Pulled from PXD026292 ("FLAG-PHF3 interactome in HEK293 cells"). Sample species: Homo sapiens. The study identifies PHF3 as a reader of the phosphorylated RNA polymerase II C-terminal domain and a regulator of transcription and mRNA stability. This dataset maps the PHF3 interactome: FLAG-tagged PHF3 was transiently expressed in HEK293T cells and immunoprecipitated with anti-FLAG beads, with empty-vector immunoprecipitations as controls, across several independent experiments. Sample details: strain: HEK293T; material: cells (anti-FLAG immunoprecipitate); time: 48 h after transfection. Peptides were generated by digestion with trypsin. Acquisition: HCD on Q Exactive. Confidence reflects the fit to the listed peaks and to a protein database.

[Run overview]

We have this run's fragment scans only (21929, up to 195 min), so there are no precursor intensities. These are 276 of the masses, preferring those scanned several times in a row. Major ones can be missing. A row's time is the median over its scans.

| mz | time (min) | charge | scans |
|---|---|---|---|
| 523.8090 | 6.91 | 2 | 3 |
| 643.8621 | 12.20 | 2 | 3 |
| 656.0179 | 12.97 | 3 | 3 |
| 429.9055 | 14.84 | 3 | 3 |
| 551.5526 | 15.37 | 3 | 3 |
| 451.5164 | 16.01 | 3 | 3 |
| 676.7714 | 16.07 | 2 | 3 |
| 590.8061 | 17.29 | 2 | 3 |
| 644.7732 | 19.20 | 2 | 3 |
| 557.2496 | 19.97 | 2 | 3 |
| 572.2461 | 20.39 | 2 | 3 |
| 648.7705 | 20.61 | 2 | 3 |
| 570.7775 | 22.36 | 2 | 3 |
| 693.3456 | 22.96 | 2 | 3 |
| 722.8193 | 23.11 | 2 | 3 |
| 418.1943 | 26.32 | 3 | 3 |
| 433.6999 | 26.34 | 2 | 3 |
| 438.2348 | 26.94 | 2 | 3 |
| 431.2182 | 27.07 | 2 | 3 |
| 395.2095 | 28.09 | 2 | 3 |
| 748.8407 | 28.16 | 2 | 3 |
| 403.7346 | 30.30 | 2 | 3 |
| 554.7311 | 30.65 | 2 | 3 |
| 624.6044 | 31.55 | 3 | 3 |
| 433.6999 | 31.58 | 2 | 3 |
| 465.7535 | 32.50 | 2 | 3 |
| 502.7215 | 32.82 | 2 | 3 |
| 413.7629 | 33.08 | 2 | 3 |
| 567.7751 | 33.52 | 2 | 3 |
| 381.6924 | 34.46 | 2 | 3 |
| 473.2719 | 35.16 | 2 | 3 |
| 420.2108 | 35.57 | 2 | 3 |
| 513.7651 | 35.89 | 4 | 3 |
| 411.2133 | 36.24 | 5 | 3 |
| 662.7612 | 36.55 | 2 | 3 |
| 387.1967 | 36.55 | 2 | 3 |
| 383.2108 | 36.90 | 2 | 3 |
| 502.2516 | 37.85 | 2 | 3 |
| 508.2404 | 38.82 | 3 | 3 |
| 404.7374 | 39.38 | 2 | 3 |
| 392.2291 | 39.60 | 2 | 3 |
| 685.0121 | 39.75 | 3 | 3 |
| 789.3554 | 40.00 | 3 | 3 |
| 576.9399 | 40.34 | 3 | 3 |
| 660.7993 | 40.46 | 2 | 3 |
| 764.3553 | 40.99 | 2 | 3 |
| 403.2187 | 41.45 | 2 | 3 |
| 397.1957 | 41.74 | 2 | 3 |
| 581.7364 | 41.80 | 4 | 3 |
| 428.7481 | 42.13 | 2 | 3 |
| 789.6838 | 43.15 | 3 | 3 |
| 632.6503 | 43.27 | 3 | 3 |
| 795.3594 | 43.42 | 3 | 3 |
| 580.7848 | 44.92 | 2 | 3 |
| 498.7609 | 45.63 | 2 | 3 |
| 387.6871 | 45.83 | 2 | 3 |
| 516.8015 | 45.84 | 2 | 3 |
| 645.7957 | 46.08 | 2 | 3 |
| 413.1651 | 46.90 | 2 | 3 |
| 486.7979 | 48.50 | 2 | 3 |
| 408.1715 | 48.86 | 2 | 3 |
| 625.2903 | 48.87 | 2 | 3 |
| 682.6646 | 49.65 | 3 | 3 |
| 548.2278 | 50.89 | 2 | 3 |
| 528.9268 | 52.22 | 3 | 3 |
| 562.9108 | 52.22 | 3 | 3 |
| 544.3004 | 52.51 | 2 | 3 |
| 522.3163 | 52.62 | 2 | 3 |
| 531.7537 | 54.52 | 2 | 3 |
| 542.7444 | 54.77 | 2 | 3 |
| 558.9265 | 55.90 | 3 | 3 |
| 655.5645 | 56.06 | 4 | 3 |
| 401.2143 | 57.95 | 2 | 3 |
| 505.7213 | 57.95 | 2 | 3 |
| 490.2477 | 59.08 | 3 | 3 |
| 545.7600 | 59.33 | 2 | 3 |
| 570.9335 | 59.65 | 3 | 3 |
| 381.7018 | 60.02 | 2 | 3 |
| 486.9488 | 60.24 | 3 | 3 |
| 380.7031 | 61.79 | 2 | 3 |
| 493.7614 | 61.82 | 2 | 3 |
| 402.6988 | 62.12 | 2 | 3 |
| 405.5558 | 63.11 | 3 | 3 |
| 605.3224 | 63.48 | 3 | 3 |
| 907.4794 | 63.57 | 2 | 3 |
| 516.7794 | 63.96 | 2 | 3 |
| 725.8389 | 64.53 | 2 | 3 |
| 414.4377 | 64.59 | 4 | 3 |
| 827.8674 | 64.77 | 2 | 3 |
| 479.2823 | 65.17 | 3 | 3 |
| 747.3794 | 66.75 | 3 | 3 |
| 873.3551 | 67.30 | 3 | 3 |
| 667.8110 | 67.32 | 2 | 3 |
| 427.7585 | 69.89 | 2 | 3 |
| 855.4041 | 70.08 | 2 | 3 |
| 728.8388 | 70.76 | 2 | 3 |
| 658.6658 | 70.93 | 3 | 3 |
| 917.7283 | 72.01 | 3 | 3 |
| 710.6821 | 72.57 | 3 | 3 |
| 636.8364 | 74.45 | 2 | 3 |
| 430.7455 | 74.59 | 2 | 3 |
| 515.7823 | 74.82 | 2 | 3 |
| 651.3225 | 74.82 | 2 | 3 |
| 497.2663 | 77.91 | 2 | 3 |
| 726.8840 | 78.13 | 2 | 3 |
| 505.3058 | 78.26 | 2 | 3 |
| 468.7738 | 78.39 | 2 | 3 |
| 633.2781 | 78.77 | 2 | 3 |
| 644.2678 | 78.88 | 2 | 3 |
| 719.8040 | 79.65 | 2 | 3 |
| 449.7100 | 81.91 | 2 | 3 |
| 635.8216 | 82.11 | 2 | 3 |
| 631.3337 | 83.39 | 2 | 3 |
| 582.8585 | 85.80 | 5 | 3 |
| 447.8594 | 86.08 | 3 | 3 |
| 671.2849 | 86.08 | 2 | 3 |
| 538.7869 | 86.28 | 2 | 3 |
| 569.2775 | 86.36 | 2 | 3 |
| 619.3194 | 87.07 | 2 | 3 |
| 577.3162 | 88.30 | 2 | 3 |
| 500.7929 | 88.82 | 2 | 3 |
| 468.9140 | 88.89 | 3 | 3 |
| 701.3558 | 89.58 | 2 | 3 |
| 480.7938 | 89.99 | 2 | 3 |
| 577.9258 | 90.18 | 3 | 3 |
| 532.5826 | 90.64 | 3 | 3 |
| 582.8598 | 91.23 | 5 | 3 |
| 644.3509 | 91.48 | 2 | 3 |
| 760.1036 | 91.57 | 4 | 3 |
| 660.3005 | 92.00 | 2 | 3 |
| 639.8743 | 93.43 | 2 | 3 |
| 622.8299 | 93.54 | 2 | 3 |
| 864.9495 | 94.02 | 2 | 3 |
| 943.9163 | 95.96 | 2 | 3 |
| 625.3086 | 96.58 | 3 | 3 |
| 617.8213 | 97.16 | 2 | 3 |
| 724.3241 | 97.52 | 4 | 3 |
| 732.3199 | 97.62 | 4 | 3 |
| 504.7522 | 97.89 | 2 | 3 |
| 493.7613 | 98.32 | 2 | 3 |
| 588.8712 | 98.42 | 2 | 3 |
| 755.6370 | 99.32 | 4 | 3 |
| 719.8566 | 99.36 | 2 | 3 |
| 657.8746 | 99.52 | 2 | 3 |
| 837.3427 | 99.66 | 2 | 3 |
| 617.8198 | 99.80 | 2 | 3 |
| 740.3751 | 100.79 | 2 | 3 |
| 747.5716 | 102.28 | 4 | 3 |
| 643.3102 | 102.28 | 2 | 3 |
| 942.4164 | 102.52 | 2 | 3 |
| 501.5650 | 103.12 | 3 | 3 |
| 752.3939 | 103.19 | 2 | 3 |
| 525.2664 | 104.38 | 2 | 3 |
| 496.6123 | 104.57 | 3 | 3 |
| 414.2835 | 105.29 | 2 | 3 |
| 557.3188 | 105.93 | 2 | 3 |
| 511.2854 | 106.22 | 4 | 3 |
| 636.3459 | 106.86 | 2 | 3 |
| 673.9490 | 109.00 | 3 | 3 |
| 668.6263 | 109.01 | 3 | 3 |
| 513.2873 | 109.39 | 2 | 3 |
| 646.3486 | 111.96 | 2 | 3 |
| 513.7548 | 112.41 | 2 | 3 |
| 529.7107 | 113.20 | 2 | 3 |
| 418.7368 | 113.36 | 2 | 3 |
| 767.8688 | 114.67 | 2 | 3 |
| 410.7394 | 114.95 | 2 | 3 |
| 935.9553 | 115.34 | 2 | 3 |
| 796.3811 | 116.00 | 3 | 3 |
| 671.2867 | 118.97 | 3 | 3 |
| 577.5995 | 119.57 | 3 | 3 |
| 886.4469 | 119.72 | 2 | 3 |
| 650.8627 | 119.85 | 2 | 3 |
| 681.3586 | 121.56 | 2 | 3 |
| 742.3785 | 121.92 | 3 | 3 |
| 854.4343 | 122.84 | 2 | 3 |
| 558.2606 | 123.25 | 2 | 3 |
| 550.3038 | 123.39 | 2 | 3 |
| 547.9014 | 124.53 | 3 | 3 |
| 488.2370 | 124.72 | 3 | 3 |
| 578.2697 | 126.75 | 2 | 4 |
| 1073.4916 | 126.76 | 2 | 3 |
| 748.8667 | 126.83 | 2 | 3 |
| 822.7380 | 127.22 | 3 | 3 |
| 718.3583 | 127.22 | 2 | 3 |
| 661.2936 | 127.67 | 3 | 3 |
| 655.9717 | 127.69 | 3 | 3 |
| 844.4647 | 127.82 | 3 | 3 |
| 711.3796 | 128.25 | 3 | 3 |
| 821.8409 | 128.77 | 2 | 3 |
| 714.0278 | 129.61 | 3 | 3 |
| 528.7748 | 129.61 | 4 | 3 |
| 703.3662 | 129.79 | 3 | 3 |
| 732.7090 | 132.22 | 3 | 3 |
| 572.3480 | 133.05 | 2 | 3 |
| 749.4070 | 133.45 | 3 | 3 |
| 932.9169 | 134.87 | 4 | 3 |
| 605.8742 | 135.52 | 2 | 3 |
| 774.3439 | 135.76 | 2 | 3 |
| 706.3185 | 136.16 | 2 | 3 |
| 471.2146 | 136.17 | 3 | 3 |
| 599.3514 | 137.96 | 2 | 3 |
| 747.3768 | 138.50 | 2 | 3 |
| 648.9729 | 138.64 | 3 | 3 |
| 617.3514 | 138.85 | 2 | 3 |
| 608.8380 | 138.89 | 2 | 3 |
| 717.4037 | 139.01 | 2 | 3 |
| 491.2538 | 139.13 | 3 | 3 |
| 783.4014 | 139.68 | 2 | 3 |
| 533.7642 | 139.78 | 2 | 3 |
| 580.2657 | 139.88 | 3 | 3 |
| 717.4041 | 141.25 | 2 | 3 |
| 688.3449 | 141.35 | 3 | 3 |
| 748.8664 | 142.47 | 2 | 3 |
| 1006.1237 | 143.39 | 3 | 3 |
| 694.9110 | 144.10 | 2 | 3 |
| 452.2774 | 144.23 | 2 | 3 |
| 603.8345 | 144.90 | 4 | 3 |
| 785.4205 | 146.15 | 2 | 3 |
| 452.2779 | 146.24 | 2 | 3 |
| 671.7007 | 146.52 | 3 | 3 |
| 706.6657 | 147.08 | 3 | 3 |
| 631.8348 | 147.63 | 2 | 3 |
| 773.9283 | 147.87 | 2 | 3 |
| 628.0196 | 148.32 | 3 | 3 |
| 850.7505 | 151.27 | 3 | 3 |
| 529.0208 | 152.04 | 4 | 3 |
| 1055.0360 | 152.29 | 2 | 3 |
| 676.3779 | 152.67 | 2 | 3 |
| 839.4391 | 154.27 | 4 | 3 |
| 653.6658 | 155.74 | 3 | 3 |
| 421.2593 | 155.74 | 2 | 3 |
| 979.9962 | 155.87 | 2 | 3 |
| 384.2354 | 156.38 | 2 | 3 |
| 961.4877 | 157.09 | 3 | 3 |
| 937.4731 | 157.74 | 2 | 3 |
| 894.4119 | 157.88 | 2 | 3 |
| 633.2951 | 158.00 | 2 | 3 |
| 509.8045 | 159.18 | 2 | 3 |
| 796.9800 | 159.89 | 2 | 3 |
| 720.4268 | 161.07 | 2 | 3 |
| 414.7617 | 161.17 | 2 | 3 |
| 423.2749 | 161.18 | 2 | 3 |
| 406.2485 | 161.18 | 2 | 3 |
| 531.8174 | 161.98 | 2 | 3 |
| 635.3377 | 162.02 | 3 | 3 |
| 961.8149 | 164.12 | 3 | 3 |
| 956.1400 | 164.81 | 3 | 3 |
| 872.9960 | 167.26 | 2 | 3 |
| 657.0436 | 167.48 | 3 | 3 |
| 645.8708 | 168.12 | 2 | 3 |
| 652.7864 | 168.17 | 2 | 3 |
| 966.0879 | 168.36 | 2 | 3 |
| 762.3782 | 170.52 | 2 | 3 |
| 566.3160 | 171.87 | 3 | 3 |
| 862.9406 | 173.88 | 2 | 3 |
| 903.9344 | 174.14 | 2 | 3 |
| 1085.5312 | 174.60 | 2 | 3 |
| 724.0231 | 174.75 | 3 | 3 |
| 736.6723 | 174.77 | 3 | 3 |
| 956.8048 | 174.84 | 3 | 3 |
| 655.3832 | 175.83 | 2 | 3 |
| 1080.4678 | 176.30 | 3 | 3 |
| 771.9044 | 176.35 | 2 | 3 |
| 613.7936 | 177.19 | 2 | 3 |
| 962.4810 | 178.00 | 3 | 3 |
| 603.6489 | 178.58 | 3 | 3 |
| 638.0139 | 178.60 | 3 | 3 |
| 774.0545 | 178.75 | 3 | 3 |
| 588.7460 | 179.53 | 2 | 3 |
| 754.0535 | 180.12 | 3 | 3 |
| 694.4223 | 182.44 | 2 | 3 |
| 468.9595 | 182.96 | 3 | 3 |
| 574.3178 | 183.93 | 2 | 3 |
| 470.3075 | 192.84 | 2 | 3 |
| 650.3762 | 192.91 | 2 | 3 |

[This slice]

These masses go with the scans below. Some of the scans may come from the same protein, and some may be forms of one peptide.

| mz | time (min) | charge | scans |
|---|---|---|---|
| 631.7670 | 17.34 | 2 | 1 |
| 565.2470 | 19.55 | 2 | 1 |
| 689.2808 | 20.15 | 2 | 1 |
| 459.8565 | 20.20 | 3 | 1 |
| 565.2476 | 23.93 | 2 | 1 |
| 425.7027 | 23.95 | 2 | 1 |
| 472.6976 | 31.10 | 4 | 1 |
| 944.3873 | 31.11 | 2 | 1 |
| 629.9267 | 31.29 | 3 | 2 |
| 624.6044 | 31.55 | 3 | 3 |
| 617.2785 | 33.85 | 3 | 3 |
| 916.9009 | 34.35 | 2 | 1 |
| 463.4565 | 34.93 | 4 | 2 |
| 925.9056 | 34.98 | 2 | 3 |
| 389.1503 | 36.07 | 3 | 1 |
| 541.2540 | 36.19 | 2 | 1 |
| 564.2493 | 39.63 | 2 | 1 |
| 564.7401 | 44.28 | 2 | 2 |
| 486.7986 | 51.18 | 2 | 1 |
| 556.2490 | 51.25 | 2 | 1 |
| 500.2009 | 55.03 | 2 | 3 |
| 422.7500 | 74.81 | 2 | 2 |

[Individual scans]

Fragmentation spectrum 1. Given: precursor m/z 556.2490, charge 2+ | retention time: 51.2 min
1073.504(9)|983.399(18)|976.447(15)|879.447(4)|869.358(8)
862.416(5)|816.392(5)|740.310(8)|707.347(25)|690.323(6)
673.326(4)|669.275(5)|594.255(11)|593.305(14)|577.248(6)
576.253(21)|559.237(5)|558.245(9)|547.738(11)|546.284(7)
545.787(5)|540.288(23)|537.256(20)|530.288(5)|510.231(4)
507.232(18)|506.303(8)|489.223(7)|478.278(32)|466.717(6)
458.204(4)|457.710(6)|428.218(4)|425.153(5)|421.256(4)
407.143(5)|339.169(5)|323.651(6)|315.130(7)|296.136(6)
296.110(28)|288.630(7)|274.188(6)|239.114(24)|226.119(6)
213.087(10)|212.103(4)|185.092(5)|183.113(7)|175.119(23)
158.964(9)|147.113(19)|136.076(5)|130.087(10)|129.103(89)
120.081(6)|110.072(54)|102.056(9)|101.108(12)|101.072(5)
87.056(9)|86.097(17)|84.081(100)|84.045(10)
ID: KNEALMEC[Methylthio]K
How sure: 99%
From: PHD finger protein 3 (PHF3, Q92576)
Explained peaks: 84.081: immonium K-NH3, 129.103: y1-H2O, 296.110: y2, 147.113: y1, 983.399: y8, 86.097: immonium L/I, 101.108: a1, 547.738: prec-NH3++, 84.045: immonium E-H2O, 130.087: y1-NH3, 87.056: immonium N, 102.056: immonium E, 740.310: y6, 869.358: y7, 226.119: b2-NH3, 407.143: y3-H2O, 669.275: y5, 816.392: b7, 425.153: y3

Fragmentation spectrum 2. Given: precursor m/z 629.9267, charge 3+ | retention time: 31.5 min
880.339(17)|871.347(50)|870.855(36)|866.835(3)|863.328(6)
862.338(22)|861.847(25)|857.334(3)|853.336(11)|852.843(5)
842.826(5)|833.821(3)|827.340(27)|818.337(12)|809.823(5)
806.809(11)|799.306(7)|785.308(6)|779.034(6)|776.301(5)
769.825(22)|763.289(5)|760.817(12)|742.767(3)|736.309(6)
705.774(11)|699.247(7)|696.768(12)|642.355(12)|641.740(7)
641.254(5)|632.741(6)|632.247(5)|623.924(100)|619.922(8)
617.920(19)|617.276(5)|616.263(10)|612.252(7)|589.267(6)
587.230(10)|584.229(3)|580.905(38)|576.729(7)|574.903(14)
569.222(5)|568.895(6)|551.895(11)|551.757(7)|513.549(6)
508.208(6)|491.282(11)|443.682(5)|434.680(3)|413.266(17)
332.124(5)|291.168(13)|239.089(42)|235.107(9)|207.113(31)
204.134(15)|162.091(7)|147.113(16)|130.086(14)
ID: FSDKEEHEQNDSISGK + a calcium ion in place of two protons (+37.947 Da) (site open)
How sure: 90%
From: PHD finger protein 3 (PHF3, Q92576)
Explained peaks: 623.924: prec-H2O+++, 871.347: b15++, 580.905: y15+++, 870.855: y15++, 207.113: a2, 827.340: y14++, 861.847: y15-H2O++, 769.825: y13++, 862.338: b15-H2O++, 147.113: y1, 204.134: y2, 130.086: y1-NH3, 291.168: y3, 818.337: y14-H2O++, 696.768: y12-H2O++, 760.817: y13-H2O++, 491.282: y5, 551.895: y14+++, 705.774: y12++, 235.107: b2, 699.247: b11++, 641.740: b10++, 799.306: b13++, 576.729: y10++, 632.741: b10-H2O++, 513.549: y13+++, 736.309: b6, 508.208: y9++, 589.267: b5-H2O, 641.254: y11++, 842.826: b14++, 332.124: b3-H2O, 632.247: y11-H2O++, 833.821: b14-H2O++, 742.767: b12++

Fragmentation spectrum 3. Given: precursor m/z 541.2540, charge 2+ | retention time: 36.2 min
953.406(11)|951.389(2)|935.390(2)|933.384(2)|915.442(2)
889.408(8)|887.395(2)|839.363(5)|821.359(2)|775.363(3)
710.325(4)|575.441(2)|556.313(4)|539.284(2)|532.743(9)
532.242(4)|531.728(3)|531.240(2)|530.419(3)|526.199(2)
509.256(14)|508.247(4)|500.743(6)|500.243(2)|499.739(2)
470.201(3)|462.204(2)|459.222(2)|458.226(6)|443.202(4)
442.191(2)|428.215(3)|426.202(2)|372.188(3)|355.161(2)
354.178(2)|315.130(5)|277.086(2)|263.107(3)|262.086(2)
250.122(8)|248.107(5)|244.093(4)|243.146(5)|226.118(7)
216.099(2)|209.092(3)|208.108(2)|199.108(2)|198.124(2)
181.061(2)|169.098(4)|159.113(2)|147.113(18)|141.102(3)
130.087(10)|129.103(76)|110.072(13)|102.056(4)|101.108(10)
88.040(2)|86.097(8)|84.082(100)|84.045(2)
Relative to scan 1, this peptide measures about 29.99 Da lighter. Shared peaks include that scan's y1. Shifted by that mass: scan 1's y6 to 710.325, y7 to 839.363, y8 to 953.406.
ID: KNEALM[Oxidation]ECK
How sure: 99%
From: PHD finger protein 3 (PHF3, Q92576)
Explained peaks: 84.082: immonium K-NH3, 129.103: y1-H2O, 147.113: y1, 509.256: prec-CH4SO++, 953.406: y8, 101.108: a1, 130.087: y1-NH3, 532.743: prec-NH3++, 889.408: y8-CH4SO, 250.122: y2, 86.097: immonium L/I, 226.118: b2-NH3, 315.130: NEA internal, 839.363: y7, 243.146: b2, 102.056: immonium E, 532.242: prec-H2O++, 556.313: b5, 710.325: y6, 775.363: y7-CH4SO, 428.215: NEAL internal, 372.188: b3, 821.359: y7-H2O, 462.204: y4-CH4SO, 426.202: b4-NH3, 355.161: b3-NH3, 935.390: b8, 526.199: y4, 84.045: immonium E-H2O, 354.178: b3-H2O, 539.284: b5-NH3

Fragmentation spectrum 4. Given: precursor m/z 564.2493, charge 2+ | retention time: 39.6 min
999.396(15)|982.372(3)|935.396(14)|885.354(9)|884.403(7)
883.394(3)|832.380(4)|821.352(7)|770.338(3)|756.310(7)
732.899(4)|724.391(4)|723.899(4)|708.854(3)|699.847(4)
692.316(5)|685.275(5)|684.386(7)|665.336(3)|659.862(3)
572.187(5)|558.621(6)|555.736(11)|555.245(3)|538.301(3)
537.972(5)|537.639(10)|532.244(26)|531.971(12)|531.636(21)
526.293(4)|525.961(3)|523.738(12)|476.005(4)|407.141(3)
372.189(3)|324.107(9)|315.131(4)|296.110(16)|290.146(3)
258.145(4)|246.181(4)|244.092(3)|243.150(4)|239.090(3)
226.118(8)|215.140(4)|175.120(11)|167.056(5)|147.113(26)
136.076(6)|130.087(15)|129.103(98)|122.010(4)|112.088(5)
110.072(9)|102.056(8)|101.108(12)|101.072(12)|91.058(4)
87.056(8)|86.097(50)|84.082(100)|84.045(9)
Compared with scan 3, the neutral mass is about 45.99 Da heavier. Recurring here: scan 3's b3 and y1. Moved by the same mass: that scan's y2 to 296.110, y4 to 572.187, y6 to 756.310, y7 to 885.354, y8 to 999.396.
ID: KNEALM[Oxidation]EC[Methylthio]K
How sure: 99%
From: PHD finger protein 3 (PHF3, Q92576)
Explained peaks: 84.082: immonium K-NH3, 129.103: y1-H2O, 86.097: immonium L/I, 147.113: y1, 296.110: y2, 999.396: y8, 130.087: y1-NH3, 935.396: y8-CH4SO, 101.108: a1, 555.736: prec-NH3++, 885.354: y7, 84.045: immonium E-H2O, 102.056: immonium E, 226.118: b2-NH3, 87.056: immonium N, 756.310: y6, 821.352: y7-CH4SO, 692.316: y6-CH4SO, 572.187: y4, 685.275: y5, 315.131: NEA internal, 407.141: y3-H2O, 538.301: b5-H2O, 372.189: b3, 982.372: y8-NH3, 555.245: prec-H2O++

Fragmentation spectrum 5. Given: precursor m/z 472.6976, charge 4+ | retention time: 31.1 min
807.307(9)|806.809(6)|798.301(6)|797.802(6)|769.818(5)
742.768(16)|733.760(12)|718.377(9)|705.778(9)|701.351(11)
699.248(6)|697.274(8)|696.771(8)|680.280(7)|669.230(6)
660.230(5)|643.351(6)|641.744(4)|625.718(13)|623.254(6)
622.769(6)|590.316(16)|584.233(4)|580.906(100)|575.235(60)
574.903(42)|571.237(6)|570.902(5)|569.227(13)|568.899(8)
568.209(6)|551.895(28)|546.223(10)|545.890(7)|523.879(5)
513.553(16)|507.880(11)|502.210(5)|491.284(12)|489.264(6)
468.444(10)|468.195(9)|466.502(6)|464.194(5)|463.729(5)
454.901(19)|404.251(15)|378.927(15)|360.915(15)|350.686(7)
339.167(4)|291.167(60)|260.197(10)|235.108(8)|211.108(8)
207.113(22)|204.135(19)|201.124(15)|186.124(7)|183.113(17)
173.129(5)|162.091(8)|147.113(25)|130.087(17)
The same neutral mass as scan 2, at another charge and at about the same time. A modification may sit on another residue here, which would move the fragments between the two sites. Recurring here: that scan's y2, y3, y5, y12++, y13++, y13+++, y14+++ and y15+++.
ID: FSDKEEHEQNDSISGK + a calcium ion in place of two protons (+37.947 Da) (site open)
How sure: 90%
From: PHD finger protein 3 (PHF3, Q92576)
Explained peaks: 580.906: y15+++, 291.167: y3, 551.895: y14+++, 147.113: y1, 207.113: a2, 204.135: y2, 183.113: SI-H2O internal, 130.087: y1-NH3, 742.768: b12++, 513.553: y13+++, 404.251: y4, 201.124: SI internal, 491.284: y5, 733.760: b12-H2O++, 468.444: prec-NH3++++, 468.195: prec-H2O++++, 705.778: y12++, 697.274: y12-H2O++ isotope, 235.108: b2, 696.771: y12-H2O++, 186.124: y2-H2O, 466.502: b11+++, 622.769: b10++, 699.248: b11++, 769.818: y13++, 173.129: SI-CO internal

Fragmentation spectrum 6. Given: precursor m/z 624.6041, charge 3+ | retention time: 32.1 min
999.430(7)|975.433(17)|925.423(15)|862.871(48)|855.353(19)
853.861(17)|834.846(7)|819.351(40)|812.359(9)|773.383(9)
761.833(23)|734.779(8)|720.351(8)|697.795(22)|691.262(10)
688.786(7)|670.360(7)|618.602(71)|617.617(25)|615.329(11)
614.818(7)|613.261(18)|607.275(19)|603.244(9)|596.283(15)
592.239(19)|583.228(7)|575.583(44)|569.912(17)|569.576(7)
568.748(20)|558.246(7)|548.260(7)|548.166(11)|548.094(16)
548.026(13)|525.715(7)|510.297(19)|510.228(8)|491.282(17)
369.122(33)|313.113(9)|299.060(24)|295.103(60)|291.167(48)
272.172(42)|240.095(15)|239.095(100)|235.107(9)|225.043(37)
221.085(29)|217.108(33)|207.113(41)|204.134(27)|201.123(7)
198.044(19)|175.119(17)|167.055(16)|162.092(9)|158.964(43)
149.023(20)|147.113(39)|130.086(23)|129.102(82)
Compared with scan 2, the neutral mass is about 15.97 Da lighter. Shared peaks include that scan's b2, y1, y2, y3 and y5. Moved by the same mass, divided by the ion's charge: that scan's b11++ to 691.262, b12++ to 734.779, b14++ to 834.846, y10++ to 568.748, y12++ to 697.795.
ID: FSDKEEHEQNDSISGK with a sodium ion in place of a proton (+21.982 Da); the site is not settled
How sure: 90%
From: PHD finger protein 3 (PHF3, Q92576)
Explained peaks: 129.102: y1-H2O, 618.602: prec-H2O+++, 291.167: y3, 862.871: y15++, 575.583: y15+++, 207.113: a2, 819.351: y14++, 147.113: y1, 204.134: y2, 761.833: y13++, 130.086: y1-NH3, 697.795: y12++, 568.748: y10++, 607.275: b5, 855.353: b7-H2O, 853.861: y15-H2O++, 491.282: y5, 691.262: b11++, 235.107: b2, 720.351: y7, 734.779: b12++, 999.430: y9, 834.846: b14++, 688.786: y12-H2O++

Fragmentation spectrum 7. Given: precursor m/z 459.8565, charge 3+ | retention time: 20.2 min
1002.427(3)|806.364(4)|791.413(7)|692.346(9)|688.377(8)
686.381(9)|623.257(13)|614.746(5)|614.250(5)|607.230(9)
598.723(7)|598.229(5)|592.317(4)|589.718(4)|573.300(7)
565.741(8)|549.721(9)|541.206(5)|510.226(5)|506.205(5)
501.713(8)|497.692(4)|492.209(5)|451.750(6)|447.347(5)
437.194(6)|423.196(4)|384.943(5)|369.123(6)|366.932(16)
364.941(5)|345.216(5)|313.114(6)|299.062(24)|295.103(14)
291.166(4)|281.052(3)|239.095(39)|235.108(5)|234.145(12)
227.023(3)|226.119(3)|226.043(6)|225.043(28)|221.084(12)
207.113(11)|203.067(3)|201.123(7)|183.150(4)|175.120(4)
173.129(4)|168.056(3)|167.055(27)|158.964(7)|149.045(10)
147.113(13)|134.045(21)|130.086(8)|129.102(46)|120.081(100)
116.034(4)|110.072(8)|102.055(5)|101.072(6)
ID: FSDKEEHEQND
How sure: 95%
From: PHD finger protein 3 (PHF3, Q92576)
Explained peaks: 120.081: immonium F, 134.045: y1, 207.113: a2, 607.230: y10-NH3++, 565.741: b9++, 110.072: immonium H, 501.713: b8++, 313.114: y5-NH3++, 101.072: immonium Q, 437.194: b7++, 235.108: b2, 102.055: immonium E, 614.746: b10-NH3++ isotope, 614.250: b10-NH3++, 506.205: y8-NH3++, 116.034: y1-H2O, 1002.427: b8

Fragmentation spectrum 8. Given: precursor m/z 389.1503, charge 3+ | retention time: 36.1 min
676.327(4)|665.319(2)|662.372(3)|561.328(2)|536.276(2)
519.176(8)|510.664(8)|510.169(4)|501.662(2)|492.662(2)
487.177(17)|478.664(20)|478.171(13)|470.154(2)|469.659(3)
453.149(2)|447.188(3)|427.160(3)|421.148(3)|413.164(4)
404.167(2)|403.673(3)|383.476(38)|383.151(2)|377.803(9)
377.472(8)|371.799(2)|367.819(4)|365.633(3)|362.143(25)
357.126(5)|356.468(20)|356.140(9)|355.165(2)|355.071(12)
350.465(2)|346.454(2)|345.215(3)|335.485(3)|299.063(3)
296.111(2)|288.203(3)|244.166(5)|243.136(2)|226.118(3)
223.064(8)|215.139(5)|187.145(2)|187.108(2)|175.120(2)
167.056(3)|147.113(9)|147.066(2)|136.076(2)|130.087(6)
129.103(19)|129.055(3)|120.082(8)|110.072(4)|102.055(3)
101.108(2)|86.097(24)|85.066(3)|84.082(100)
ID: unidentified

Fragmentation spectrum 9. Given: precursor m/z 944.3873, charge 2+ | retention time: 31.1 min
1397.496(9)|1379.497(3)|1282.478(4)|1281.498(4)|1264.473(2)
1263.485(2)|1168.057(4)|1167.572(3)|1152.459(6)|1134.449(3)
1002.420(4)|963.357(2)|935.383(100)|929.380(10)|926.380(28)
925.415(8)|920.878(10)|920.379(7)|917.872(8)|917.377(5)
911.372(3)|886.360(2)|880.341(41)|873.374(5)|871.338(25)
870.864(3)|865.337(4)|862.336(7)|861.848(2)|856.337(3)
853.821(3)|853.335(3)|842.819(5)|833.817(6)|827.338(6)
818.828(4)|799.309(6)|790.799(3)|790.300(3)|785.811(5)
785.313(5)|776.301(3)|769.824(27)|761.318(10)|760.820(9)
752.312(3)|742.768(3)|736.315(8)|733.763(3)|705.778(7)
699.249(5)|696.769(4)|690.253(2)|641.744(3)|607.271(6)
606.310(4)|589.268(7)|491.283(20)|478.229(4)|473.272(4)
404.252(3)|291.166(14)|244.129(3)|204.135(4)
Same neutral mass and time as scan 5, whose b11++, b12++, y2, y3, y4, y5, y12++ and y13++ are here too. So this is probably the same peptide, though this scan can't settle it alone.
ID: no confident match

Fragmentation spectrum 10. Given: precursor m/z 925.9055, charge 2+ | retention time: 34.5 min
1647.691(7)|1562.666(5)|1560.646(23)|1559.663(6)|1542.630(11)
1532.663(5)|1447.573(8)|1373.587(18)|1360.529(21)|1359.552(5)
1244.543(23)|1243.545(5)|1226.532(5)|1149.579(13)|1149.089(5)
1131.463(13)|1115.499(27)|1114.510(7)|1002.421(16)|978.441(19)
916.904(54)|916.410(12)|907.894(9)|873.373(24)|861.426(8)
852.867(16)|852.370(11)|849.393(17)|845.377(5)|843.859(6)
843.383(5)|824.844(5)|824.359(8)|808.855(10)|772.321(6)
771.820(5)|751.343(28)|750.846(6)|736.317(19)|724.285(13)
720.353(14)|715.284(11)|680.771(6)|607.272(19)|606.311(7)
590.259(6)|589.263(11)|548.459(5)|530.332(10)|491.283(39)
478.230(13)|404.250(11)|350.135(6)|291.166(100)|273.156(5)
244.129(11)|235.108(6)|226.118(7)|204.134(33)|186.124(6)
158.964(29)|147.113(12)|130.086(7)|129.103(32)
Compared with scan 6, the neutral mass is about 20.99 Da lighter. Recurring here: scan 6's b2, b5, y1, y2, y3, y5 and y7. Moved by the same mass, divided by the ion's charge: scan 6's b11++ to 680.771, b12++ to 724.285, y9 to 978.441, y13++ to 751.343, y14++ to 808.855.
ID: FSDKEEHEQ[Deamidated]NDSISGK
How sure: 98%
From: PHD finger protein 3 (PHF3, Q92576)
Explained peaks: 291.166: y3, 916.904: prec-H2O++, 491.283: y5, 204.134: y2, 129.103: y1-H2O, 751.343: y13++, 1115.499: y10, 873.373: b7, 1560.646: b13, 1244.543: y11, 1360.529: b11, 736.317: b6, 978.441: y9, 607.272: b5, 1373.587: y12, 849.393: y8, 1002.421: b8, 852.867: y15++ isotope, 720.353: y7, 724.285: b12++, 1131.463: b9, 478.230: b4, 147.113: y1, 244.129: DK internal, 715.284: b12-H2O++, 589.263: b5-H2O, 1542.630: b13-H2O, 404.250: y4, 852.370: y15++, 808.855: y14++, 1447.573: b12, 606.311: y6, 1647.691: b14, 130.086: y1-NH3, 350.135: b3, 772.321: b13-NH3++, 843.859: b15-H2O++, 680.771: b11++, 186.124: y2-H2O, 235.108: b2, 273.156: y3-H2O, 845.377: a7, 771.820: b13-H2O++, 1226.532: y11-H2O

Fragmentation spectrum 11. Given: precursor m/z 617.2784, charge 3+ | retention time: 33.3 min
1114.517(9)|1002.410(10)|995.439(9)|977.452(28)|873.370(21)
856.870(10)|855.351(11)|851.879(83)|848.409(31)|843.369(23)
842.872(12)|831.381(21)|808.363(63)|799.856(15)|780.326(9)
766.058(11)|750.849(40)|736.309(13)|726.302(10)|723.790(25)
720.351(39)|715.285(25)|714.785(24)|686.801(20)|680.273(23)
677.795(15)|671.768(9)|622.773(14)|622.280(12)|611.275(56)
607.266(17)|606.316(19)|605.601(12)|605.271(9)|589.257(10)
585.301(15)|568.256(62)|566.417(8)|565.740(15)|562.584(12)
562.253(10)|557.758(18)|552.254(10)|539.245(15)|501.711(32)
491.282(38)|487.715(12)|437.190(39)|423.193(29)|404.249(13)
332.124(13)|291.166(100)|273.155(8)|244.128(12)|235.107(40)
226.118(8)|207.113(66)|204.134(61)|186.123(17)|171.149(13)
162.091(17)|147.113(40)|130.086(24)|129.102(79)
Compared with scan 10, the neutral mass is about 0.98 Da lighter. Recurring here: that scan's b7, b8, y1, y2, y3, y4, y5 and y7. Moved by the same mass, divided by the ion's charge: that scan's b11++ to 680.273, b12++ to 723.790, y8 to 848.409, y9 to 977.452, y10 to 1114.517.
ID: FSDKEEHEQNDSISGK
How sure: 99%
From: PHD finger protein 3 (PHF3, Q92576)
Explained peaks: 291.166: y3, 851.879: y15++, 129.102: y1-H2O, 207.113: a2, 808.363: y14++, 568.256: y15+++, 204.134: y2, 611.275: prec-H2O+++, 750.849: y13++, 147.113: y1, 235.107: b2, 720.351: y7, 437.190: b7++, 491.282: y5, 501.711: b8++, 848.409: y8, 977.452: y9, 715.285: b12-NH3++, 723.790: b12++, 714.785: b12-H2O++, 130.086: y1-NH3, 843.369: y15-H2O++ isotope, 680.273: b11++, 831.381: y8-NH3, 873.370: b7, 686.801: y12++, 557.758: y10++, 186.123: y2-H2O, 607.266: b5, 539.245: y14+++, 565.740: b9++, 677.795: y12-H2O++, 799.856: y14-NH3++, 736.309: b6, 404.249: y4, 332.124: b3-H2O, 244.128: DK internal, 622.280: y11++, 842.872: y15-H2O++, 589.257: b5-H2O, 1002.410: b8, 1114.517: y10, 780.326: b13++, 671.768: b11-NH3++, 273.155: y3-H2O

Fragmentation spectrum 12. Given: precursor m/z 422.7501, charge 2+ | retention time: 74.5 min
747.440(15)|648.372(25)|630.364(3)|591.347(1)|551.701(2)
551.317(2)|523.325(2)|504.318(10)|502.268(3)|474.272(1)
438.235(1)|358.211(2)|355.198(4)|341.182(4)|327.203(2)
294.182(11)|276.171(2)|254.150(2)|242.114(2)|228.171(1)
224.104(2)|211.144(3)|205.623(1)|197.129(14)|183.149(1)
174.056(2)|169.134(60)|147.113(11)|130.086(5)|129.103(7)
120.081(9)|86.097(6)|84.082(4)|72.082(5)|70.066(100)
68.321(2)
ID: PVGSPLFK
How sure: 99%
From: PHD finger protein 3 (PHF3, Q92576)
Explained peaks: 70.066: immonium P, 169.134: a2, 648.372: y6, 747.440: y7, 197.129: b2, 294.182: y2, 147.113: y1, 504.318: y4, 120.081: immonium F, 129.103: y1-H2O, 86.097: immonium L/I, 72.082: immonium V, 130.086: y1-NH3, 84.082: immonium K-NH3, 341.182: b4, 355.198: GSPL internal, 211.144: PL internal, 630.364: y6-H2O, 551.317: b6, 358.211: PLF internal, 254.150: b3, 224.104: GSP-H2O internal, 242.114: GSP internal, 523.325: a6, 276.171: y2-H2O, 591.347: y5, 183.149: PL-CO internal, 438.235: b5

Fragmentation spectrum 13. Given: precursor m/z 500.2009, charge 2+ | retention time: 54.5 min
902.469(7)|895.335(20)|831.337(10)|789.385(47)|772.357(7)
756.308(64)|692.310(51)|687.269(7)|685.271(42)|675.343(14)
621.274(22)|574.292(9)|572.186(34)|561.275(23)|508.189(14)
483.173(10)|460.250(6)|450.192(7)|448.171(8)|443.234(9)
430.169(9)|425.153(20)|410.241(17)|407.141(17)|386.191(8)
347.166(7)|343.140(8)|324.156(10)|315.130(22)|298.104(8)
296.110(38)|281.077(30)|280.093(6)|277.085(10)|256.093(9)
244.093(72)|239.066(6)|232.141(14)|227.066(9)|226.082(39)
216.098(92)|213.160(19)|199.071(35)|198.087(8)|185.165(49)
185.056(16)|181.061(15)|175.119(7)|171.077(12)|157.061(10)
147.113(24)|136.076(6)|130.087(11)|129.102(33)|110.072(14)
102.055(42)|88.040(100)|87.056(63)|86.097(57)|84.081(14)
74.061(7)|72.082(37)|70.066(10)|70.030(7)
Compared with scan 4, the neutral mass is about 128.10 Da lighter. Shared peaks include that scan's y1, y2, y4, y5 and y6. Moved by the same mass: that scan's b3 to 244.093 (b2 here).
ID: NEALM[Oxidation]EC[Methylthio]K
How sure: 99%
From: PHD finger protein 3 (PHF3, Q92576)
Explained peaks: 216.098: a2, 244.093: b2, 756.308: y6, 87.056: a1, 86.097: immonium L/I, 692.310: y6-CH4SO, 685.271: y5, 102.055: immonium E, 226.082: b2-H2O, 296.110: y2, 572.186: y4, 129.102: y1-H2O, 147.113: y1, 621.274: y5-CH4SO, 315.130: b3, 425.153: y3, 407.141: y3-H2O, 508.189: y4-CH4SO, 84.081: immonium K-NH3, 130.087: y1-NH3, 277.085: M[Oxidation]E internal, 227.066: b2-NH3, 343.140: y5++, 298.104: b3-NH3, 687.269: b6-NH3

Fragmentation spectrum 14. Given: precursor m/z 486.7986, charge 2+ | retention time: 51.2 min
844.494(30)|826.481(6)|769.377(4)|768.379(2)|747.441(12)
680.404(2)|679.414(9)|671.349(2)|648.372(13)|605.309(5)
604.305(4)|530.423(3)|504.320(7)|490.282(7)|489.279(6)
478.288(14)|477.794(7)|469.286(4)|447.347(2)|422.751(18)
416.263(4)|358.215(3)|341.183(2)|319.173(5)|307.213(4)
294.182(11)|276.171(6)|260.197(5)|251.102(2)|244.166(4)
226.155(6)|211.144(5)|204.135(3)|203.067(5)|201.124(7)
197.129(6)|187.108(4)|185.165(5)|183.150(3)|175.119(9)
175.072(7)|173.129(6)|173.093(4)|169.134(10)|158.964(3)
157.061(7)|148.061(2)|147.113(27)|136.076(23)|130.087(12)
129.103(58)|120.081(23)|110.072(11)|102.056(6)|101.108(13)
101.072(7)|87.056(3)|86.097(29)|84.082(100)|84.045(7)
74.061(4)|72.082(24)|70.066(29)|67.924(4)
Relative to scan 12, the neutral mass is about 128.10 Da heavier. Shared peaks include that scan's y1, y2, y4, y6 and y7. Moved by the same mass: that scan's b6 to 679.414 (b7 here).
ID: KPVGSPLFK
How sure: 99%
From: PHD finger protein 3 (PHF3, Q92576)
Explained peaks: 84.082: immonium K-NH3, 129.103: y1-H2O, 844.494: y8, 70.066: immonium P, 86.097: immonium L/I, 147.113: y1, 72.082: immonium V, 120.081: immonium F, 422.751: y8++, 478.288: prec-NH3++, 101.108: a1, 648.372: y6, 130.087: y1-NH3, 747.441: y7, 294.182: y2, 169.134: PV-CO internal, 679.414: b7, 477.794: prec-H2O++, 504.320: y4, 197.129: PV internal, 826.481: b8, 276.171: y2-H2O, 226.155: b2, 211.144: PL internal, 307.213: b3-H2O, 183.150: PL-CO internal, 358.215: PLF internal, 341.183: PVGS internal

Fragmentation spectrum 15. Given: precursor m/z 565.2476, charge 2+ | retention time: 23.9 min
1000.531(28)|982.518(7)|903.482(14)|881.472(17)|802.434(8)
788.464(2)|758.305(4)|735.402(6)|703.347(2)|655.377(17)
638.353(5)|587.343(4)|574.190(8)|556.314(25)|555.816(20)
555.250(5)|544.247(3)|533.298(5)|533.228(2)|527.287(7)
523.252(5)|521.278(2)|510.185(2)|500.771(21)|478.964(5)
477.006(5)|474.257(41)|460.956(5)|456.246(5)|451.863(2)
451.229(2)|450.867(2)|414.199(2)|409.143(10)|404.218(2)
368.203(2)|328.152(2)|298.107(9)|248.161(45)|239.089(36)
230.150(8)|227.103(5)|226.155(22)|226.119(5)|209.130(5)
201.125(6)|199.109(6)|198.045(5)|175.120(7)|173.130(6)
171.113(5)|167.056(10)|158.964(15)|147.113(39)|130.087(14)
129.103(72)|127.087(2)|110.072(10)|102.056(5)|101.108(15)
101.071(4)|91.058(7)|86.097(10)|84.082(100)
Relative to scan 4, the neutral mass is about 2.00 Da heavier. Recurring here: that scan's y1. Shifted by that mass: scan 4's y2 to 298.107, y4 to 574.190, y6 to 758.305.
ID: KNEALM[Oxidation]EC[Trioxidation]K
How sure: 90%
From: PHD finger protein 3 (PHF3, Q92576)
Explained peaks: 84.082: immonium K-NH3, 129.103: y1-H2O, 147.113: y1, 556.314: b5, 101.108: a1, 130.087: y1-NH3, 409.143: y3-H2O, 86.097: immonium L/I, 298.107: y2, 574.190: y4, 226.119: b2-NH3, 102.056: immonium E, 758.305: y6, 510.185: y4-CH4SO, 703.347: b6

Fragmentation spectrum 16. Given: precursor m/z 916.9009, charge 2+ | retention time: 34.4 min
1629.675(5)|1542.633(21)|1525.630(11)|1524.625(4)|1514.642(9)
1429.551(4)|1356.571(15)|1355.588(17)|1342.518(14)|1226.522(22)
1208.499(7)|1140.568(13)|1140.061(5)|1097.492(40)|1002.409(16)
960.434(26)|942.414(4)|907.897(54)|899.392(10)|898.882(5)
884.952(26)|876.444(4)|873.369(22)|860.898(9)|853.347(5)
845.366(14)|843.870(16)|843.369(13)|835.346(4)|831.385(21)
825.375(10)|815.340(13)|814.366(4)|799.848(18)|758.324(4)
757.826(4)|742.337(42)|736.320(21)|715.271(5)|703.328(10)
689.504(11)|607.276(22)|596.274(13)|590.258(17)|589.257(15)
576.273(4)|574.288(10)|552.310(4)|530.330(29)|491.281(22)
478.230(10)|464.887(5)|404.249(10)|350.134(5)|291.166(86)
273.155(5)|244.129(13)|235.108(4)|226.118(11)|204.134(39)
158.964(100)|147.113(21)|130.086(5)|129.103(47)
Compared with scan 11, this peptide measures about 17.03 Da lighter. Shared peaks include scan 11's b6, b7, b8, y1, y2, y3, y4 and y5. Shifted by that mass, divided by the ion's charge: that scan's b12++ to 715.271, y7 to 703.328, y8 to 831.385, y9 to 960.434, y10 to 1097.492.
ID: FSDKEEHEQN[Ammonia-loss]DSISGK
How sure: 70%
From: PHD finger protein 3 (PHF3, Q92576), if the peptide is right
Explained peaks: 291.166: y3, 907.897: prec-H2O++, 129.103: y1-H2O, 742.337: y13++, 1097.492: y10, 204.134: y2, 960.434: y9, 491.281: y5, 607.276: b5, 873.369: b7, 1226.522: y11, 831.385: y8, 1542.633: b13, 147.113: y1, 736.320: b6, 799.848: y14++, 1355.588: y12, 843.870: y15++ isotope, 1002.409: b8, 589.257: b5-H2O, 1342.518: b11, 843.369: y15++, 815.340: b14++, 244.129: DK internal, 1525.630: b13-NH3, 478.230: b4, 404.249: y4, 703.328: y7, 1514.642: a13, 1208.499: y11-H2O, 350.134: b3, 715.271: b12++, 1629.675: b14, 273.155: y3-H2O, 130.086: y1-NH3, 235.108: b2, 942.414: y9-H2O, 1429.551: b12, 814.366: y8-NH3, 1524.625: b13-H2O, 835.346: b15-NH3++

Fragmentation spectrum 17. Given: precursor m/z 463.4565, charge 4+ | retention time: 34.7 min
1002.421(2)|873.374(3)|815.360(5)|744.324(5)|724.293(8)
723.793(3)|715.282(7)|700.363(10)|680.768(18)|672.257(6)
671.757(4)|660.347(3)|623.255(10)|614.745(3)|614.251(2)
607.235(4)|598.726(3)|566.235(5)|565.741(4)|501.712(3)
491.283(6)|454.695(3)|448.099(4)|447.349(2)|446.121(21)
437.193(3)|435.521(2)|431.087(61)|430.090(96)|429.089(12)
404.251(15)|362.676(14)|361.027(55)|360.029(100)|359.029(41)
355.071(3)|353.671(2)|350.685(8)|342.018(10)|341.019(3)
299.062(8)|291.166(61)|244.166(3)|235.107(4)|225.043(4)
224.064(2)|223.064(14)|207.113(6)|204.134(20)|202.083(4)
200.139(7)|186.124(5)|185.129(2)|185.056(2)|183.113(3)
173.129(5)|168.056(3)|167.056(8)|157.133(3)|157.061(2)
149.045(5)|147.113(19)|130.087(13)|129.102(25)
The same neutral mass as scan 10, in a different charge state and at about the same time. A modification may sit on another residue here, which would move the fragments between the two sites. Shared peaks include that scan's b7, b8, b11++, y1, y2, y3, y4 and y5.
ID: FSDKEEHEQN[Deamidated]DSISGK
How sure: 65%
Alternatives: FSDKEEHEQ[Deamidated]NDSISGK [30%]
Same sequence; the site is what is uncertain.
From: PHD finger protein 3 (PHF3, Q92576)
Explained peaks for the first candidate: 291.166: y3, 129.102: y1-H2O, 204.134: y2, 147.113: y1, 680.768: b11++, 404.251: y4, 130.087: y1-NH3, 623.255: b10++, 715.282: b12-H2O++, 207.113: a2, 672.257: b11-NH3++, 491.283: y5, 186.124: y2-H2O, 565.741: b9++, 235.107: b2, 671.757: b11-H2O++, 437.193: b7++, 501.712: b8++, 873.374: b7, 614.745: b10-NH3++, 614.251: b10-H2O++, 1002.421: b8

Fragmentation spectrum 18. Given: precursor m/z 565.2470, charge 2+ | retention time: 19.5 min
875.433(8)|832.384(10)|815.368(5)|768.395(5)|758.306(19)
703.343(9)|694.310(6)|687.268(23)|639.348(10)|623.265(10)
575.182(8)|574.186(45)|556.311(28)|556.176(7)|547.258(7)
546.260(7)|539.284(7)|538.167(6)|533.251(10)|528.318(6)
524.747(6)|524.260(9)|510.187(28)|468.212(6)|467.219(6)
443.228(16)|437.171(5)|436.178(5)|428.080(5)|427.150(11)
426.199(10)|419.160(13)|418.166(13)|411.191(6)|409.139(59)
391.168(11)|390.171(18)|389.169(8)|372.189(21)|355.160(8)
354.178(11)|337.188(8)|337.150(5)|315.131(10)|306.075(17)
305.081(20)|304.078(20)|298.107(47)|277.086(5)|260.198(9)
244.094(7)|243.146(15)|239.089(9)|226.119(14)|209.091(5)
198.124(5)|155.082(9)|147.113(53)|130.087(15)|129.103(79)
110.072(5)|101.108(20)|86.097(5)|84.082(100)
The same precursor as scan 15, but 4 min earlier. Recurring here: scan 15's b5, b6, y1, y2, y4 and y6.
ID: KNEALM[Oxidation]EC[Trioxidation]K
How sure: 90%
From: PHD finger protein 3 (PHF3, Q92576)
Explained peaks: 84.082: immonium K-NH3, 129.103: y1-H2O, 409.139: y3-H2O, 147.113: y1, 298.107: y2, 574.186: y4, 510.187: y4-CH4SO, 556.311: b5, 687.268: y5, 372.189: b3, 101.108: a1, 758.306: y6, 390.171: LM[Oxidation]E internal, 443.228: b4, 130.087: y1-NH3, 243.146: b2, 226.119: b2-NH3, 354.178: b3-H2O, 427.150: y3, 533.251: prec-CH4SO++, 426.199: b4-NH3, 315.131: NEA internal, 639.348: b6-CH4SO, 832.384: b7, 703.343: b6, 355.160: b3-NH3, 539.284: b5-NH3, 244.094: NE internal, 556.176: y4-H2O, 528.318: a5, 694.310: y6-CH4SO, 86.097: immonium L/I, 277.086: M[Oxidation]E internal, 768.395: b7-CH4SO, 815.368: b7-NH3, 428.080: M[Oxidation]EC[Trioxidation] internal

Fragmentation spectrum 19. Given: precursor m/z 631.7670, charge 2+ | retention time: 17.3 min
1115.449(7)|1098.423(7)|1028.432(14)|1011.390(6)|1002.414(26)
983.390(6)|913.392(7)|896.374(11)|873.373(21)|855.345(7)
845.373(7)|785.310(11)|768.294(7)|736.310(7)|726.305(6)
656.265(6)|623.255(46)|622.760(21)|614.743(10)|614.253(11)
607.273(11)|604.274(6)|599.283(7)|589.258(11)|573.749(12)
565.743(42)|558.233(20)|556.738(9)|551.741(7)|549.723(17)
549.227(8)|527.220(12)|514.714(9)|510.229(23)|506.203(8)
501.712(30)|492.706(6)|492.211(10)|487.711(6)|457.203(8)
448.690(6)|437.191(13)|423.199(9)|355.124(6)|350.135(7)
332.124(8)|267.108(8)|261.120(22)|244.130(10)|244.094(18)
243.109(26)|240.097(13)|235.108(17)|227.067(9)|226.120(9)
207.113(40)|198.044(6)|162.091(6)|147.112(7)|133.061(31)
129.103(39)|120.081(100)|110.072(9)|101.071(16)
Compared with scan 7, this peptide measures about 115.03 Da lighter. Shared peaks include that scan's b2, b7++, b8, b8++ and b9++.
ID: FSDKEEHEQN
How sure: 99%
From: PHD finger protein 3 (PHF3, Q92576)
Explained peaks: 120.081: immonium F, 623.255: prec-NH3++, 565.743: b9++, 207.113: a2, 133.061: y1, 501.712: b8++, 1002.414: b8, 243.109: y2-H2O, 261.120: y2, 873.373: b7, 622.760: prec-H2O++, 558.233: y9++, 244.094: y2-NH3, 549.723: y9-NH3++, 235.108: b2, 101.071: immonium Q, 1028.432: y8, 437.191: b7++, 527.220: y4, 785.310: y6, 896.374: y7-NH3, 589.258: b5-H2O, 607.273: b5, 244.130: DK internal, 556.738: b9-H2O++, 110.072: immonium H, 514.714: y8++, 457.203: y7++, 506.203: y8-NH3++, 267.108: EH internal, 549.227: y9-H2O++, 332.124: b3-H2O, 736.310: b6, 1098.423: y9-NH3, 1115.449: y9, 913.392: y7, 350.135: b3, 492.706: b8-H2O++, 448.690: y7-NH3++, 656.265: y5, 1011.390: y8-NH3

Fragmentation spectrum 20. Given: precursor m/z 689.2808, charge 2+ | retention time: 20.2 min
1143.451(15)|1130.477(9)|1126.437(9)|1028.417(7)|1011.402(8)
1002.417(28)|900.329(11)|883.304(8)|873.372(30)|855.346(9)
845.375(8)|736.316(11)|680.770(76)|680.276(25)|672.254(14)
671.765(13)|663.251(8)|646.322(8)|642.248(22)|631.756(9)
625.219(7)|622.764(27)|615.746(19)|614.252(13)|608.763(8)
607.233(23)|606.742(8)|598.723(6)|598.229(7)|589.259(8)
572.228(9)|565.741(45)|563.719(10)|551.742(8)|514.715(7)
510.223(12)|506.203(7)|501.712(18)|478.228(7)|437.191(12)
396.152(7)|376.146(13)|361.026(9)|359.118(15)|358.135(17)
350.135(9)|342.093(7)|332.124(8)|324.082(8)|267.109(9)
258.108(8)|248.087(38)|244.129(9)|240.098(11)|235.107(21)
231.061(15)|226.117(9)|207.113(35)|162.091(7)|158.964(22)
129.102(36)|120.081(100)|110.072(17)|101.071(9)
The same neutral mass as scan 7, at another charge and at about the same time. Recurring here: scan 7's b2, b7++, b8, b8++ and b9++.
ID: FSDKEEHEQND
How sure: 99%
From: PHD finger protein 3 (PHF3, Q92576)
Explained peaks: 120.081: immonium F, 680.770: prec-NH3++, 565.741: b9++, 248.087: y2, 207.113: a2, 873.372: b7, 1002.417: b8, 622.764: b10++, 680.276: prec-H2O++, 607.233: y10-NH3++, 642.248: y5, 235.107: b2, 615.746: y10++, 501.712: b8++, 110.072: immonium H, 358.135: y3-H2O, 231.061: y2-NH3, 359.118: y3-NH3, 1143.451: y9, 376.146: y3, 614.252: b10-NH3++, 437.191: b7++, 240.098: EQ-H2O internal, 900.329: y7, 736.316: b6, 563.719: y9-NH3++, 101.071: immonium Q, 1126.437: y9-NH3, 267.109: EH internal, 1130.477: b9, 244.129: DK internal, 572.228: y9++, 350.135: b3, 845.375: a7, 332.124: b3-H2O, 589.259: b5-H2O, 883.304: y7-NH3, 606.742: y10-H2O++, 258.108: EQ internal, 1011.402: y8-NH3, 625.219: y5-NH3, 1028.417: y8, 506.203: y8-NH3++, 396.152: EEH internal, 514.715: y8++, 478.228: b4

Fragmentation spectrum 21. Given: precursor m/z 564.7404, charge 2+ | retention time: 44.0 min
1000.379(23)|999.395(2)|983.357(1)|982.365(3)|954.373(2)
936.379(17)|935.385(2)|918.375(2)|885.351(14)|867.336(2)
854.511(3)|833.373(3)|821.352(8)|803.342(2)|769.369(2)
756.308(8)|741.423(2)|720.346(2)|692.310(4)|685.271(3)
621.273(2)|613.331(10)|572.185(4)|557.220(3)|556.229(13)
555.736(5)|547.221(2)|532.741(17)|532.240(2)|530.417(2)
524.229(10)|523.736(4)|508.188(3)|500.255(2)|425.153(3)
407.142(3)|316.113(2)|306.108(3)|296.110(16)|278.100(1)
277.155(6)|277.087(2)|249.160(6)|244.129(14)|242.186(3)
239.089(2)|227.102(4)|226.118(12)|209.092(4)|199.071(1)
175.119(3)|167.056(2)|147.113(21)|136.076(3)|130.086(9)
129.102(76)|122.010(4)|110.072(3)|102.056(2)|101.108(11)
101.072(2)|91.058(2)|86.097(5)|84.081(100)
Against scan 4, the neutral mass is about 0.98 Da heavier. Shared peaks include scan 4's y1, y2, y4, y5, y6 and y7. Moved by the same mass: that scan's y8 to 1000.379.
ID: KN[Deamidated]EALM[Oxidation]EC[Methylthio]K
How sure: 99%
From: PHD finger protein 3 (PHF3, Q92576)
Explained peaks: 84.081: immonium K-NH3, 129.102: y1-H2O, 1000.379: y8, 147.113: y1, 936.379: y8-CH4SO, 532.741: prec-CH4SO++, 296.110: y2, 885.351: y7, 244.129: b2, 556.229: prec-NH3++, 226.118: b2-H2O, 101.108: a1, 130.086: y1-NH3, 821.352: y7-CH4SO, 756.308: y6, 86.097: immonium L/I, 555.736: prec-H2O++, 572.185: y4, 692.310: y6-CH4SO, 227.102: b2-NH3, 833.373: b7, 508.188: y4-CH4SO, 425.153: y3, 685.271: y5, 982.365: b8, 407.142: y3-H2O, 867.336: y7-H2O, 769.369: b7-CH4SO, 102.056: immonium E, 918.375: b8-CH4SO, 316.113: N[Deamidated]EA internal, 621.273: y5-CH4SO, 954.373: a8, 983.357: y8-NH3, 278.100: y2-H2O

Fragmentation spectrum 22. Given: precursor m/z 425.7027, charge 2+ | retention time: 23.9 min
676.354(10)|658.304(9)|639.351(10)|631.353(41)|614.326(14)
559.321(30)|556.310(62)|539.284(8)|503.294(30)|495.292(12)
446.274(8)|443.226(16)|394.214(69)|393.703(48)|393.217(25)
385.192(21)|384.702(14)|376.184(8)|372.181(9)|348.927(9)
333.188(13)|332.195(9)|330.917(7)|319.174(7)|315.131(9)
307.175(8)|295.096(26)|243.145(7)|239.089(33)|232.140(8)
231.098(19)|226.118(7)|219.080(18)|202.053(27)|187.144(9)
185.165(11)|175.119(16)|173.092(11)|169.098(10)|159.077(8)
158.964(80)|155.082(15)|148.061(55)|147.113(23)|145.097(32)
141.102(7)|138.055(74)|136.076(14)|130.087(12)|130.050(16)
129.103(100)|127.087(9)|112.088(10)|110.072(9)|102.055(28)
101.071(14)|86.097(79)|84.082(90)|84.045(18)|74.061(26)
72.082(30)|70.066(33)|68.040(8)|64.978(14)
Against scan 3, this peptide measures about 231.10 Da lighter. The peaks in common include scan 3's b2 and b5. Moved by the same mass: that scan's y4 to 295.096 (y2 here).
ID: KNEALM[Oxidation]E
How sure: 99%
From: PHD finger protein 3 (PHF3, Q92576)
Explained peaks: 84.082: immonium K-NH3, 86.097: immonium L/I, 556.310: b5, 148.061: y1, 393.703: prec-CH4SO++, 102.055: immonium E, 295.096: y2, 231.098: y2-CH4SO, 84.045: immonium E-H2O, 130.050: y1-H2O, 443.226: b4, 639.351: b6-CH4SO, 658.304: y6-CH4SO, 539.284: b5-NH3, 226.118: b2-NH3, 243.145: b2

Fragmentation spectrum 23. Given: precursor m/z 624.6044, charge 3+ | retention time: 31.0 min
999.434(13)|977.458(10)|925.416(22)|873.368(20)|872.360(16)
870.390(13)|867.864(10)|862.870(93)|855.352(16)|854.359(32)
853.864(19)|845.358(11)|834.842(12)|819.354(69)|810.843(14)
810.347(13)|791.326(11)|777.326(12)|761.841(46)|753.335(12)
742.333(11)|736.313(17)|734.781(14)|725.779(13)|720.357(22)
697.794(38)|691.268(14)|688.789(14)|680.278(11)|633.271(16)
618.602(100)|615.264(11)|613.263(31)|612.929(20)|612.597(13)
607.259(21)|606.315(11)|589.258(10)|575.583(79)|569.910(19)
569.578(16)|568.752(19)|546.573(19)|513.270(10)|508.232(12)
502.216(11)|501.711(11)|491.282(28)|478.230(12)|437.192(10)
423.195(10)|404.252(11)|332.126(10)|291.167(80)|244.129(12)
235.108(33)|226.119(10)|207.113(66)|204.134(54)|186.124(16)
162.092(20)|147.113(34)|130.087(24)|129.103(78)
The same precursor as scan 6. A modification may sit on another residue here, which would move the fragments between the two sites. Recurring here: that scan's y5, y9, y10++, y12++, y13++, y14++, y15++ and y15+++.
ID: FSDKEEHEQNDSISGK with a sodium ion in place of a proton (+21.982 Da); the site is not settled
How sure: 90%
From: PHD finger protein 3 (PHF3, Q92576)
Explained peaks: 618.602: prec-H2O+++, 862.870: y15++, 291.167: y3, 575.583: y15+++, 129.103: y1-H2O, 819.354: y14++, 207.113: a2, 204.134: y2, 761.841: y13++, 697.794: y12++, 147.113: y1, 235.108: b2, 854.359: y15-H2O++ isotope, 491.282: y5, 130.087: y1-NH3, 873.368: b7, 853.864: y15-H2O++, 568.752: y10++, 546.573: y14+++, 736.313: b6, 186.124: y2-H2O, 633.271: y11++, 734.781: b12++, 688.789: y12-H2O++, 810.843: y14-NH3++, 691.268: b11++, 810.347: y14-H2O++, 870.390: y8, 725.779: b12-H2O++, 999.434: y9, 508.232: y13+++, 244.129: DK internal, 753.335: y13-NH3++, 834.842: b14++, 478.230: b4, 791.326: b13++, 742.333: y7, 404.252: y4, 502.216: DKEE internal, 501.711: b8++, 437.192: b7++, 589.258: b5-H2O, 332.126: b3-H2O

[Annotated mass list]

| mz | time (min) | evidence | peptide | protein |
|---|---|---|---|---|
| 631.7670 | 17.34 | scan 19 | FSDKEEHEQN | PHF3 |
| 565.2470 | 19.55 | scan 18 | KNEALM[Oxidation]EC[Trioxidation]K | PHF3 |
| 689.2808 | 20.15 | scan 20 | FSDKEEHEQND | PHF3 |
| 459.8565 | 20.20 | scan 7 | FSDKEEHEQND | PHF3 |
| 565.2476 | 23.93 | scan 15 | KNEALM[Oxidation]EC[Trioxidation]K | PHF3 |
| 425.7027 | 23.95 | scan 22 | KNEALM[Oxidation]E | PHF3 |
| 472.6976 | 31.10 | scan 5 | FSDKEEHEQNDSISGK plus a calcium ion in place of two protons (+37.947 Da), site not determined | PHF3 |
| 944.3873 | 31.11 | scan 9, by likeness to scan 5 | FSDKEEHEQNDSISGK + a calcium ion in place of two protons (+37.947 Da) (site open) | PHF3 |
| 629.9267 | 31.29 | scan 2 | FSDKEEHEQNDSISGK plus a calcium ion in place of two protons (+37.947 Da), site not determined | PHF3 |
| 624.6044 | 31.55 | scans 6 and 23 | FSDKEEHEQNDSISGK and a sodium ion in place of a proton (+21.982 Da), position not fixed by the fragments | PHF3 |
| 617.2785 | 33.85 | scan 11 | FSDKEEHEQNDSISGK | PHF3 |
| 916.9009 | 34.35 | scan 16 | FSDKEEHEQN[Ammonia-loss]DSISGK (uncertain) | PHF3, if the peptide is right |
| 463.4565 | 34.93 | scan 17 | FSDKEEHEQN[Deamidated]DSISGK (site uncertain) | PHF3 |
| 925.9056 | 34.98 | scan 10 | FSDKEEHEQ[Deamidated]NDSISGK | PHF3 |
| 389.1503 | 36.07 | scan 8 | unlabelled | - |
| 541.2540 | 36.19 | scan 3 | KNEALM[Oxidation]ECK | PHF3 |
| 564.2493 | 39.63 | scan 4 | KNEALM[Oxidation]EC[Methylthio]K | PHF3 |
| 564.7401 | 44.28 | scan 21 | KN[Deamidated]EALM[Oxidation]EC[Methylthio]K | PHF3 |
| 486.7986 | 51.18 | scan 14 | KPVGSPLFK | PHF3 |
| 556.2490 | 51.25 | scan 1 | KNEALMEC[Methylthio]K | PHF3 |
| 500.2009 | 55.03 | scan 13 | NEALM[Oxidation]EC[Methylthio]K | PHF3 |
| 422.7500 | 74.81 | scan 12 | PVGSPLFK | PHF3 |

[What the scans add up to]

- Scans 1, 2, 3, 4, 5, 6, 7, 10, 11, 12, 13, 14, 15, 17, 18, 19, 20, 21, 22 and 23: 8 peptides of PHD finger protein 3 (PHF3, Q92576). These scans cover residues 269-277 and 279-303 of its 2039 residues. Scan 16 may belong here too.